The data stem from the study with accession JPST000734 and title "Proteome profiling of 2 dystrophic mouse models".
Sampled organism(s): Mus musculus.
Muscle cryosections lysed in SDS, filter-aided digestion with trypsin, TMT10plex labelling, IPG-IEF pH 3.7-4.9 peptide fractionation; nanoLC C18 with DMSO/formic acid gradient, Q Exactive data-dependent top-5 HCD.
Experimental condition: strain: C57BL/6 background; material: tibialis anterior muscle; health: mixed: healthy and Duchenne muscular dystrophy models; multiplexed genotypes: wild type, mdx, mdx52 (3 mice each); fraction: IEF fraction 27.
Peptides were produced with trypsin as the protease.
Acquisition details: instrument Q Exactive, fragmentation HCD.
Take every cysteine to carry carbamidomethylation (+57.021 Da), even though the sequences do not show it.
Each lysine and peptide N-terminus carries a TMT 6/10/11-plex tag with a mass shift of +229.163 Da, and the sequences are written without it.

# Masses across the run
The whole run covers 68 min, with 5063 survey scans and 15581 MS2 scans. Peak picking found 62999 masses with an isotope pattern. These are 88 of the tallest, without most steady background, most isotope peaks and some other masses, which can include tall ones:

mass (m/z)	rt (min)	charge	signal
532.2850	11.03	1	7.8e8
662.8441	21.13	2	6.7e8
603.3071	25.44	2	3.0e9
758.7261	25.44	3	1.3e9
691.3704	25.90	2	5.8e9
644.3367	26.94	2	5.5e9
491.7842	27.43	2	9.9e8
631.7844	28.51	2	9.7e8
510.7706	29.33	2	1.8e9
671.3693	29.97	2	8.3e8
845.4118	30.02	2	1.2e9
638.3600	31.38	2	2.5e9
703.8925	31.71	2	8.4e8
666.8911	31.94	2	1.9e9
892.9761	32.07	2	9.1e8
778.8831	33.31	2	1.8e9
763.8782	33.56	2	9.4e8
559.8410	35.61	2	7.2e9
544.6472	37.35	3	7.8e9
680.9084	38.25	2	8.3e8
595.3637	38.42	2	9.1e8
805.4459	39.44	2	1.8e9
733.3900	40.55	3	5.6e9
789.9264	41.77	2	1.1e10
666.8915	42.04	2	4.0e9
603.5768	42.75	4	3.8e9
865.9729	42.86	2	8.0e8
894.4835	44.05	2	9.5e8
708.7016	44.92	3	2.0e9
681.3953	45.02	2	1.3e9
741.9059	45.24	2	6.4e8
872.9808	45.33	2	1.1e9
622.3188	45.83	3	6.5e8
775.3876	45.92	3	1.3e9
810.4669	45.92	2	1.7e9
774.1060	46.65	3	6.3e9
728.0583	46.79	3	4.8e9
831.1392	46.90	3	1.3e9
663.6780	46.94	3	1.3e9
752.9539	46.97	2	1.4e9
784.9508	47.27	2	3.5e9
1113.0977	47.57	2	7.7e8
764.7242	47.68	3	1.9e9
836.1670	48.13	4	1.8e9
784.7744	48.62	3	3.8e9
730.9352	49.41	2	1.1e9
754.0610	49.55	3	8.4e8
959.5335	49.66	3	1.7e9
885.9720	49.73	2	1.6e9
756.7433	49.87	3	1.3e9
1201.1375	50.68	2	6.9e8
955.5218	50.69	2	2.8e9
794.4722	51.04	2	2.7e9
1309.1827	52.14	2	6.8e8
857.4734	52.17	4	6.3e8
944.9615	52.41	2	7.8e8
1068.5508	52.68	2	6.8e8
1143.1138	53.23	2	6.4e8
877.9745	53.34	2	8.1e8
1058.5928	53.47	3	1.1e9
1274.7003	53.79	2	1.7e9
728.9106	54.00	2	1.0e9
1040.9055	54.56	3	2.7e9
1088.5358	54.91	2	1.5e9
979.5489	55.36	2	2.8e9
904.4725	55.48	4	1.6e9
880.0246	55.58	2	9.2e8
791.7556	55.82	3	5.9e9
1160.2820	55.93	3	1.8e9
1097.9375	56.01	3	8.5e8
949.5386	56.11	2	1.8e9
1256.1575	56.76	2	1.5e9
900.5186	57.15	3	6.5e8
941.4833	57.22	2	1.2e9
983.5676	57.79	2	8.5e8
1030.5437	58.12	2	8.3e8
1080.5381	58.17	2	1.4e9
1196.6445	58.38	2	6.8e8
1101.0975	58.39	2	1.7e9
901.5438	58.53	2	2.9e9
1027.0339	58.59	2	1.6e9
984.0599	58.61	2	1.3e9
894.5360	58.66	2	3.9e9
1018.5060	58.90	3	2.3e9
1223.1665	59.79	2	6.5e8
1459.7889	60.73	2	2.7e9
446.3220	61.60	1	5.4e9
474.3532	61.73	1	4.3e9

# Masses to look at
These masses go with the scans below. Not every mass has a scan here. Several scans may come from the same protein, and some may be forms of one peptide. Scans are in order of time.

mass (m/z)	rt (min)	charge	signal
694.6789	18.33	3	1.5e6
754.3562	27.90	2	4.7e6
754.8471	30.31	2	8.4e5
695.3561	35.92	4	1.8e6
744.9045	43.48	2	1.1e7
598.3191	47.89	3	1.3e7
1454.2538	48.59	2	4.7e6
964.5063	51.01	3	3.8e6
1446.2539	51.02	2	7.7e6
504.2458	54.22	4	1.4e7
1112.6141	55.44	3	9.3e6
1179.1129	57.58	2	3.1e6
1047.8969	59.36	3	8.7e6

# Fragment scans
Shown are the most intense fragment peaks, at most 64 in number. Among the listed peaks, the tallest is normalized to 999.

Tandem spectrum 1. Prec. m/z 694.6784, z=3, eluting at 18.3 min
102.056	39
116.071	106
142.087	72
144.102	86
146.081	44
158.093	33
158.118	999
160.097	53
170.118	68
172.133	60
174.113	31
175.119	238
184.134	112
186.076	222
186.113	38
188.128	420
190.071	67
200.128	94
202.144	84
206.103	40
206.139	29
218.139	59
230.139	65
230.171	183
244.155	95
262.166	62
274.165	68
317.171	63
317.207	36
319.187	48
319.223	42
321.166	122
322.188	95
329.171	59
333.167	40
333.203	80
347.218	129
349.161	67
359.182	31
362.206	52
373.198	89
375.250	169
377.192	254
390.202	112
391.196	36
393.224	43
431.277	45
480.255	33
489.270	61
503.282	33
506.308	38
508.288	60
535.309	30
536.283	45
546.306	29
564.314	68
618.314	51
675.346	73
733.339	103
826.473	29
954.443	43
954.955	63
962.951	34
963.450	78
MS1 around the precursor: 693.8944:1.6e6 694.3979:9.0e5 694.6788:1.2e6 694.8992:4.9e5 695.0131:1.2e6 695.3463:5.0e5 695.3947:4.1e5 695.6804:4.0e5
Proposed peptides: {"CVEDNTEQKETDR": 0.90}
Annotated peaks: 175.119 (y1) | 391.196 (y3) | 503.282 (y6++) | 675.346 (y9++) | 390.202 (b1) | 489.270 (b2) | 618.314 (b3) | 733.339 (b4) | 158.093 (y1-NH3) | 362.206 (a1) | 102.056 (imm E) | 230.171 (tag ion)

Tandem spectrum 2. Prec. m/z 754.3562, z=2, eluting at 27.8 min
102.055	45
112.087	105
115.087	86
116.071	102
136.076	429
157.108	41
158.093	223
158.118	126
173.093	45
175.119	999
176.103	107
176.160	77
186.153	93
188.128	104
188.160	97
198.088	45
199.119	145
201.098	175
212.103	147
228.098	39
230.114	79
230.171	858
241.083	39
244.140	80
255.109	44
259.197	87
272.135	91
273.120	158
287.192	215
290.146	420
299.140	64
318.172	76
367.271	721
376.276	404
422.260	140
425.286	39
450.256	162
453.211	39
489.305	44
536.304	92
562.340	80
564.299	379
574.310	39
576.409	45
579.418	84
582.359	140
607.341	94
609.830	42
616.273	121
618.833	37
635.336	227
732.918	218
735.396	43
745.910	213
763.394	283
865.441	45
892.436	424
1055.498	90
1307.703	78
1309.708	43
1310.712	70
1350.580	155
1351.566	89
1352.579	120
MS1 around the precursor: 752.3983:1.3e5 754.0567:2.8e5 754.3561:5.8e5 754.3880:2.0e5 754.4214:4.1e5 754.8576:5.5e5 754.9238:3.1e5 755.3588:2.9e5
Proposed peptides: {"GYNAQEYYDR": 0.99}
Annotated peaks: 175.119 (y1) | 290.146 (y2) | 453.211 (y3) | 616.273 (y4) | 287.192 (b1) | 450.256 (b2) | 564.299 (b3) | 635.336 (b4) | 763.394 (b5) | 892.436 (b6) | 1055.498 (b7) | 157.108 (y1-H2O) | 158.093 (y1-NH3) | 272.135 (y2-H2O) | 273.120 (y2-NH3) | 259.197 (a1) | 422.260 (a2) | 536.304 (a3) | 607.341 (a4) | 735.396 (a5) | 102.055 (imm E) | 112.087 (imm R-NH3) | 136.076 (imm Y) | 230.171 (tag ion)

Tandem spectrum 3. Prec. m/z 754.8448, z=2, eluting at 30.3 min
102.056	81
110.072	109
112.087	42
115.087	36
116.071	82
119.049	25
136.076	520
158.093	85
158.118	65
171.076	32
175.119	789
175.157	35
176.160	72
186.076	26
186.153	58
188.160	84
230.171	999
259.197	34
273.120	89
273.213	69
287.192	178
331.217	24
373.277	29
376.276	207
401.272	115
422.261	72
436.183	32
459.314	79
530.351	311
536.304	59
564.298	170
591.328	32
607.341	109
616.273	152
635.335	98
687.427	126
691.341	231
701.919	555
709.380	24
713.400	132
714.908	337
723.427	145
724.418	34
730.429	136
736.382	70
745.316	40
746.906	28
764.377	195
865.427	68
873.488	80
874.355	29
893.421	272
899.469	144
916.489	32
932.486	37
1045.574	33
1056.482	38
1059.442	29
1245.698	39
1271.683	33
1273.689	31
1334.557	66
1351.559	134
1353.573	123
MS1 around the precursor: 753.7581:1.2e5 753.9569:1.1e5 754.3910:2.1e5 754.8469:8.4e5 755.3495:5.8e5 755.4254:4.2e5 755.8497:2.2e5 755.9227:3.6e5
Against scan 2, this peptide measures about 0.98 Da heavier. The peaks in common include that scan's b1, b3, b4, y1 and y4. Shifted by that mass: that scan's b5 to 764.377, b6 to 893.421, b7 to 1056.482.
Proposed peptides: {"GYNAQ(deam)EYYDR": 0.99}
Annotated peaks: 175.119 (y1) | 616.273 (y4) | 745.316 (y5) | 874.355 (y6) | 1059.442 (y8) | 287.192 (b1) | 564.298 (b3) | 635.335 (b4) | 764.377 (b5) | 893.421 (b6) | 1056.482 (b7) | 158.093 (y1-NH3) | 273.120 (y2-NH3) | 436.183 (y3-NH3) | 259.197 (a1) | 422.261 (a2) | 536.304 (a3) | 607.341 (a4) | 736.382 (a5) | 865.427 (a6) | 102.056 (imm E) | 112.087 (imm R-NH3) | 136.076 (imm Y) | 230.171 (tag ion)

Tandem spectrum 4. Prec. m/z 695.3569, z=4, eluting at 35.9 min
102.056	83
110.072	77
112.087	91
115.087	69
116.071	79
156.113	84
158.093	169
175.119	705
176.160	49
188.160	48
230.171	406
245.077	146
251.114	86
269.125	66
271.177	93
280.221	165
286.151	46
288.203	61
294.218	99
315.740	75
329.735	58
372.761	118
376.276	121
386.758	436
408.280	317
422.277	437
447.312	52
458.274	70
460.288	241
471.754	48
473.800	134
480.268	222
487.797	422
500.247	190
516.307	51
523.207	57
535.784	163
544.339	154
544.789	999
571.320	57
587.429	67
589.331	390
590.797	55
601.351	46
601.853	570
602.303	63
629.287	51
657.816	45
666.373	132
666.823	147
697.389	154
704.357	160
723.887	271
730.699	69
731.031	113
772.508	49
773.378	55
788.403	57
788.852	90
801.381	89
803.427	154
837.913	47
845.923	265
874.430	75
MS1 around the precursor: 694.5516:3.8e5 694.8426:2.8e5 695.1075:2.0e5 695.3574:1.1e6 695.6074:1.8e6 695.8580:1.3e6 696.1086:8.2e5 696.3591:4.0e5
Proposed peptides: {"KANAMLDEDEDERVDETALR": 0.99}
Annotated peaks: 175.119 (y1) | 288.203 (y2) | 460.288 (y4) | 589.331 (y5) | 704.357 (y6) | 803.427 (y7) | 480.268 (y8++) | 544.789 (y9++) | 602.303 (y10++) | 666.823 (y11++) | 788.852 (y13++) | 587.429 (b1) | 294.218 (b1++) | 329.735 (b2++) | 772.508 (b3) | 386.758 (b3++) | 422.277 (b4++) | 487.797 (b5++) | 544.339 (b6++) | 601.853 (b7++) | 666.373 (b8++) | 723.887 (b9++) | 788.403 (b10++) | 845.923 (b11++) | 730.699 (b15+++) | 158.093 (y1-NH3) | 271.177 (y2-NH3) | 571.320 (y5-H2O) | 471.754 (y8-NH3++) | 535.784 (y9-H2O++) | 657.816 (y11-H2O++) | 245.077 (int(DE)) | 286.151 (int(ER)) | 500.247 (int(DERV)) | 102.056 (imm E) | 112.087 (imm R-NH3) | 230.171 (tag ion) | 731.031 (b15+++ isotope)

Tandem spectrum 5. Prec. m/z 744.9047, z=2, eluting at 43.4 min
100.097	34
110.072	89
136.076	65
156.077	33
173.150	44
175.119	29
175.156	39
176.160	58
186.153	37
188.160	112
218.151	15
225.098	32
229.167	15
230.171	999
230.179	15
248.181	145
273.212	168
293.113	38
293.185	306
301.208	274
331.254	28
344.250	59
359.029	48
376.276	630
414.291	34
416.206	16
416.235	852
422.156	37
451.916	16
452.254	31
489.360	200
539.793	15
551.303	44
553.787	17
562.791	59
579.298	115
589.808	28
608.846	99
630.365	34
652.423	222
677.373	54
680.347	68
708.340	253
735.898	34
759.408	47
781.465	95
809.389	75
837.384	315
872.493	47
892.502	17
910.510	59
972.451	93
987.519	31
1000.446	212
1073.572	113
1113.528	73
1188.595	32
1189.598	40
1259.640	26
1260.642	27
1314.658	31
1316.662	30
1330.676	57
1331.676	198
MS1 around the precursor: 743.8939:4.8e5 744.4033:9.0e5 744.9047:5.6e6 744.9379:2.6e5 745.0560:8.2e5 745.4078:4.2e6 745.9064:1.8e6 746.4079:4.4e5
Proposed peptides: {"ADYEEYIK": 0.99}
Annotated peaks: 376.276 (y1) | 489.360 (y2) | 652.423 (y3) | 781.465 (y4) | 910.510 (y5) | 1073.572 (y6) | 1188.595 (y7) | 301.208 (b1) | 416.235 (b2) | 579.298 (b3) | 708.340 (b4) | 837.384 (b5) | 1000.446 (b6) | 1113.528 (b7) | 892.502 (y5-H2O) | 273.212 (a1) | 551.303 (a3) | 680.347 (a4) | 809.389 (a5) | 972.451 (a6) | 735.898 (precursor-H2O++) | 293.113 (int(YE)) | 422.156 (int(YEE)) | 136.076 (imm Y) | 230.171 (tag ion) | 1189.598 (y7 isotope)

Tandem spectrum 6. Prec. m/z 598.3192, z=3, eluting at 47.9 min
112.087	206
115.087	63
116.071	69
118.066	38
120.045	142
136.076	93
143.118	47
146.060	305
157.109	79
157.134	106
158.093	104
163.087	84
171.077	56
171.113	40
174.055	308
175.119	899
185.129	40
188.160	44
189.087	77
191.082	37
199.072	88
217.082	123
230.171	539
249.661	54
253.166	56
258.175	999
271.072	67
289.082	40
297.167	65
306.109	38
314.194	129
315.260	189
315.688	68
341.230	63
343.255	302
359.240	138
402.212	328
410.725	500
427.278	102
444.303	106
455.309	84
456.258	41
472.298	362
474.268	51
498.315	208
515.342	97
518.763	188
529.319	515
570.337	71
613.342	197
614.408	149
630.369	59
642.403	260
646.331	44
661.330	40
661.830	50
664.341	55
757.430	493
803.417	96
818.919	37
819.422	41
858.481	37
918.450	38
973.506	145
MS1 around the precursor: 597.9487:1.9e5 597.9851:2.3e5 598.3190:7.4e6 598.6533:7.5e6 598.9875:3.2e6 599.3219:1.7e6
Proposed peptides: {"LEGLDTDW(kyn)DALRR": 0.90}
Annotated peaks: 175.119 (y1) | 444.303 (y3) | 515.342 (y4) | 258.175 (y4++) | 630.369 (y5) | 315.688 (y5++) | 410.725 (y6++) | 518.763 (y8++) | 661.330 (y11++) | 343.255 (b1) | 472.298 (b2) | 529.319 (b3) | 642.403 (b4) | 757.430 (b5) | 858.481 (b6) | 973.506 (b7) | 157.109 (y1-H2O) | 158.093 (y1-NH3) | 314.194 (y2-NH3) | 427.278 (y3-NH3) | 498.315 (y4-NH3) | 249.661 (y4-NH3++) | 613.342 (y5-NH3) | 803.417 (y6-NH3) | 402.212 (y6-NH3++) | 918.450 (y7-NH3) | 315.260 (a1) | 614.408 (a4) | 143.118 (int(GL-CO)) | 157.134 (int(AL-CO)) | 171.113 (int(GL)) | 185.129 (int(AL)) | 189.087 (int(DT-CO)) | 199.072 (int(DT-H2O)) | 217.082 (int(DT)) | 306.109 (int(DW(kyn))) | 341.230 (int(ALR)) | 456.258 (int(DALR)) | 112.087 (imm R-NH3) | 230.171 (tag ion) | 661.830 (y11++ isotope)

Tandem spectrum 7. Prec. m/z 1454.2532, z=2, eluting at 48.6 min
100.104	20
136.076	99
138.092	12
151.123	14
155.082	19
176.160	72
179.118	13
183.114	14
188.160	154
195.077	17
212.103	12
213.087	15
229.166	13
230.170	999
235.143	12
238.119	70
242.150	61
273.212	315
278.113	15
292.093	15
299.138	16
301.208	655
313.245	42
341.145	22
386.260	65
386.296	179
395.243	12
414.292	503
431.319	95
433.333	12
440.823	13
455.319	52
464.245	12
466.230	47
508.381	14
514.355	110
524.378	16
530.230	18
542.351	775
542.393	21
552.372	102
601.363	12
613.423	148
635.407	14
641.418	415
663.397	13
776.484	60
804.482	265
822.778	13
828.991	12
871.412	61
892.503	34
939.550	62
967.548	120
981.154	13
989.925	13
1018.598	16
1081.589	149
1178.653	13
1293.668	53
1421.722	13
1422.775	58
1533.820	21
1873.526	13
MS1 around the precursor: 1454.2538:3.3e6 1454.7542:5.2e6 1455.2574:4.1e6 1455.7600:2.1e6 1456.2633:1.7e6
Proposed peptides: {"AIQVYYNPDQPPKPGM(ox)IDSATQ": 0.40, "AIQVYYNPDQPPKP(ox)GMIDSATQ": 0.35}
Annotated peaks for the first candidate: 301.208 (b1) | 414.292 (b2) | 542.351 (b3) | 641.418 (b4) | 804.482 (b5) | 967.548 (b6) | 1081.589 (b7) | 1293.668 (b9) | 1421.722 (b10) | 871.412 (y9-CH4SO) | 1422.775 (y12-CH4SO) | 273.212 (a1) | 386.296 (a2) | 514.355 (a3) | 613.423 (a4) | 776.484 (a5) | 939.550 (a6) | 155.082 (int(PG)) | 212.103 (int(NP)) | 213.087 (int(PD)) | 242.150 (int(IQ)) | 278.113 (int(YN)) | 341.145 (int(PDQ)) | 455.319 (int(PK)) | 530.230 (int(PGM(ox)ID)) | 552.372 (int(PPK)) | 136.076 (imm Y) | 230.170 (tag ion)

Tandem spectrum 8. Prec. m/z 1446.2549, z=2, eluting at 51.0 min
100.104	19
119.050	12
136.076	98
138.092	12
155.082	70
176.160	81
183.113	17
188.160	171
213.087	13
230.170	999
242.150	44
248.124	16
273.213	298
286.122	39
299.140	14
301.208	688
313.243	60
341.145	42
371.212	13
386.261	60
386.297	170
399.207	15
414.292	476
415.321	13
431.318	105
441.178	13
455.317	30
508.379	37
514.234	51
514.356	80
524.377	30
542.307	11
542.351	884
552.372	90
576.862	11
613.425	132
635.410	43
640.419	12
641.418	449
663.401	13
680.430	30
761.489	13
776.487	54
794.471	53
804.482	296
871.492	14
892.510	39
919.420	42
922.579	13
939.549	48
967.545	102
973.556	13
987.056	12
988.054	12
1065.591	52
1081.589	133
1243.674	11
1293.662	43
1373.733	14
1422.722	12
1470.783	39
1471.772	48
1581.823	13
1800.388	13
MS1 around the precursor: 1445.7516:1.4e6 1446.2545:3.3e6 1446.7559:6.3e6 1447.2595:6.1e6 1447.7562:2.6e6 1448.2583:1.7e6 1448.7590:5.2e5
Proposed peptides: {"AIQVYYNPDQPPKPGMIDSATQ": 0.99}
Annotated peaks: 248.124 (y2) | 919.420 (y9) | 1373.733 (y11) | 1470.783 (y12) | 301.208 (b1) | 414.292 (b2) | 542.351 (b3) | 641.418 (b4) | 804.482 (b5) | 967.545 (b6) | 1081.589 (b7) | 1293.662 (b9) | 987.056 (b13++) | 1581.823 (y13-NH3) | 273.213 (a1) | 386.297 (a2) | 514.356 (a3) | 613.425 (a4) | 776.487 (a5) | 939.549 (a6) | 155.082 (int(PG)) | 213.087 (int(PD)) | 242.150 (int(IQ)) | 286.122 (int(PGM)) | 341.145 (int(PDQ)) | 399.207 (int(PGMI)) | 441.178 (int(YYN)) | 455.317 (int(PK)) | 514.234 (int(PGMID)) | 552.372 (int(PPK)) | 680.430 (int(QPPK)) | 892.510 (int(PDQPPK)) | 136.076 (imm Y) | 230.170 (tag ion)

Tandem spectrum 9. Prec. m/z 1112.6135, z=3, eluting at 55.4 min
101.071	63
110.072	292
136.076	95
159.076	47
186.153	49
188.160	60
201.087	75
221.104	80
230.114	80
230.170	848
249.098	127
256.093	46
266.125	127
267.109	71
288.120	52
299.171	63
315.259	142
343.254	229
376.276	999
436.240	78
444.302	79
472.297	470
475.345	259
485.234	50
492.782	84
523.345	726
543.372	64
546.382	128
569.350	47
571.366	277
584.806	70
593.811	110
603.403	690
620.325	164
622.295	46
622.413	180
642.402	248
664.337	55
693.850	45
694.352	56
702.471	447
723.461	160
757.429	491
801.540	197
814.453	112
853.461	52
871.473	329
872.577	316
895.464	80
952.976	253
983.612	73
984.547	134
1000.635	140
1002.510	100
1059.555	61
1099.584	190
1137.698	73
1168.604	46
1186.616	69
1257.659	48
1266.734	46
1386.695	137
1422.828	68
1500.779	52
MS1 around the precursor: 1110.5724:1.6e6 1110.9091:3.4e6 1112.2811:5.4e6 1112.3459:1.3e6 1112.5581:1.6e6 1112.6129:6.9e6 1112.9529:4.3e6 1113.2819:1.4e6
Proposed peptides: {"LEVADGGLDSAELATQLGVEHQAVVGAVK via the M+1 peak": 0.98}
Annotated peaks: 376.276 (y1) | 475.345 (y2) | 546.382 (y3) | 603.403 (y4) | 702.471 (y5) | 801.540 (y6) | 872.577 (y7) | 1000.635 (y8) | 1137.698 (y9) | 569.350 (y9++) | 1266.734 (y10) | 1422.828 (y12) | 343.254 (b1) | 472.297 (b2) | 571.366 (b3) | 642.402 (b4) | 757.429 (b5) | 814.453 (b6) | 871.473 (b7) | 1099.584 (b9) | 1186.616 (b10) | 1257.659 (b11) | 1386.695 (b12) | 983.612 (y8-NH3) | 853.461 (b7-H2O) | 1168.604 (b10-H2O) | 315.259 (a1) | 444.302 (a2) | 543.372 (a3) | 159.076 (int(SA)) | 201.087 (int(AE)) | 230.114 (int(TQ)) | 249.098 (int(EH-H2O)) | 266.125 (int(HQ)) | 267.109 (int(EH)) | 288.120 (int(SAE)) | 299.171 (int(QLG)) | 101.071 (imm Q) | 110.072 (imm H) | 230.170 (tag ion)

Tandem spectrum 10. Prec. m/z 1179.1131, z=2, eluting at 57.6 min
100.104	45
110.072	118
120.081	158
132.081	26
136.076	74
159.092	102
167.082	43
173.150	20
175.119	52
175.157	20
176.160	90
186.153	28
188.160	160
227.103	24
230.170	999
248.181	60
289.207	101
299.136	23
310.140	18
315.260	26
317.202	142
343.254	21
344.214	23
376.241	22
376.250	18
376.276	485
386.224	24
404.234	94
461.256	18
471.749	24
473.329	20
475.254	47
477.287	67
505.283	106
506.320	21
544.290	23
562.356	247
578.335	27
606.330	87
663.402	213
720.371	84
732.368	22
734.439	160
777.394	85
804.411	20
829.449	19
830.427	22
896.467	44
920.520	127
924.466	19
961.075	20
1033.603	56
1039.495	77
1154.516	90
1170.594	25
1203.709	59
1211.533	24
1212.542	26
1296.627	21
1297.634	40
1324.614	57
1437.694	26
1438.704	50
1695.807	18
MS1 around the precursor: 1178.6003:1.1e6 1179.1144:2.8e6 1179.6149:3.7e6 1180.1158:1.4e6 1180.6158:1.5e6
Proposed peptides: {"SSTTNGFDDGIIWATWK": 0.99}
Annotated peaks: 376.276 (y1) | 562.356 (y2) | 663.402 (y3) | 734.439 (y4) | 920.520 (y5) | 1033.603 (y6) | 1203.709 (y8) | 317.202 (b1) | 404.234 (b2) | 505.283 (b3) | 606.330 (b4) | 720.371 (b5) | 777.394 (b6) | 924.466 (b7) | 1039.495 (b8) | 1154.516 (b9) | 1211.533 (b10) | 1324.614 (b11) | 1437.694 (b12) | 386.224 (b2-H2O) | 289.207 (a1) | 376.241 (a2) | 477.287 (a3) | 578.335 (a4) | 896.467 (a7) | 1296.627 (a11) | 1170.594 (precursor-NH3++) | 120.081 (imm F) | 159.092 (imm W) | 230.170 (tag ion) | 1212.542 (b10 isotope)

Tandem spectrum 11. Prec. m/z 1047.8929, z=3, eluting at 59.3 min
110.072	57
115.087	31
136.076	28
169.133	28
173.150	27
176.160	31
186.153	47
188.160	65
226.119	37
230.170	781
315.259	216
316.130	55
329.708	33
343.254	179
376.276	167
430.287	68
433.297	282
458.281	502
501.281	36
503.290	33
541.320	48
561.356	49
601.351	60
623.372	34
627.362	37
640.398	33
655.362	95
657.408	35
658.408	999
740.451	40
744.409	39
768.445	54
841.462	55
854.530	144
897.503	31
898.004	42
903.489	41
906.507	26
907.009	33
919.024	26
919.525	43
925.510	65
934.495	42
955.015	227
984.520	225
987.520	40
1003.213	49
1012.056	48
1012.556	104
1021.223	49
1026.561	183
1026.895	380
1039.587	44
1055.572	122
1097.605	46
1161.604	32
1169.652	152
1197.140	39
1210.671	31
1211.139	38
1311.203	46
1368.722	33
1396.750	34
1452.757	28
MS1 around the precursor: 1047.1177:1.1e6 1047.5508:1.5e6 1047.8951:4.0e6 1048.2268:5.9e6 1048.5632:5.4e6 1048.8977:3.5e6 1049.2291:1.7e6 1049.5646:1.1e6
Proposed peptides: {"IDM(ox)NLTDLLGELQRDPW(diox)PVPQGK": 0.90}
Annotated peaks: 376.276 (y1) | 433.297 (y2) | 561.356 (y3) | 658.408 (y4) | 329.708 (y4++) | 854.530 (y6) | 1169.652 (y8) | 841.462 (y12++) | 934.495 (y14++) | 343.254 (b1) | 458.281 (b2) | 1161.604 (b8) | 640.398 (y4-H2O) | 740.451 (y5-NH3) | 1055.572 (y7-NH3) | 541.320 (b3-CH4SO) | 655.362 (b4-CH4SO) | 768.445 (b5-CH4SO) | 984.520 (b7-CH4SO) | 1097.605 (b8-CH4SO) | 1396.750 (b11-CH4SO) | 315.259 (a1) | 430.287 (a2) | 1026.561 (precursor-CH4SO+++) | 226.119 (int(PQ)) | 316.130 (int(PW(diox))) | 230.170 (tag ion) | 1026.895 (precursor-CH4SO+++ isotope)

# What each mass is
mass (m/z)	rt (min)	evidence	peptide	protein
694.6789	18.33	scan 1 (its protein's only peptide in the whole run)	CVEDNTEQKETDR	Pstk (rests on one peptide)
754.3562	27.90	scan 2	GYNAQEYYDR	Pygm
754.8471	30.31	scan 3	GYNAQ(deam)EYYDR	Pygm
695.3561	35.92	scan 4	KANAMLDEDEDERVDETALR	Ubac1
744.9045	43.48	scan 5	ADYEEYIK	Pygm
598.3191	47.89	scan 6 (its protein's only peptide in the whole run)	LEGLDTDW(kyn)DALRR	Sptb (rests on one peptide)
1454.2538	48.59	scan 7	AIQVYYNPDQPPKPGM(ox)IDSATQ (only a guess)	Fgg, if the peptide is right
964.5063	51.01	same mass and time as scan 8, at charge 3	AIQVYYNPDQPPKPGMIDSATQ	Fgg
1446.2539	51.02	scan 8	AIQVYYNPDQPPKPGMIDSATQ	Fgg
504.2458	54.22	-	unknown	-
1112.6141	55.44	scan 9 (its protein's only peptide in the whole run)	LEVADGGLDSAELATQLGVEHQAVVGAVK via the M+1 peak	Farsa (rests on one peptide)
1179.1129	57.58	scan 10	SSTTNGFDDGIIWATWK	Fgg
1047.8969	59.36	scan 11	IDM(ox)NLTDLLGELQRDPW(diox)PVPQGK	Sec23a

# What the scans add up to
- Scans 2, 3 and 5: 2 peptides of Glycogen phosphorylase, muscle form (Pygm, Q9WUB3). These scans cover residues 726-735 and 776-783 of its 842 residues.
- Scans 8 and 10: 2 peptides of Fibrinogen gamma chain (Fgg, Q8VCM7). These scans cover residues 88-109 and 382-398 of its 436 residues. Scan 7 may belong here too.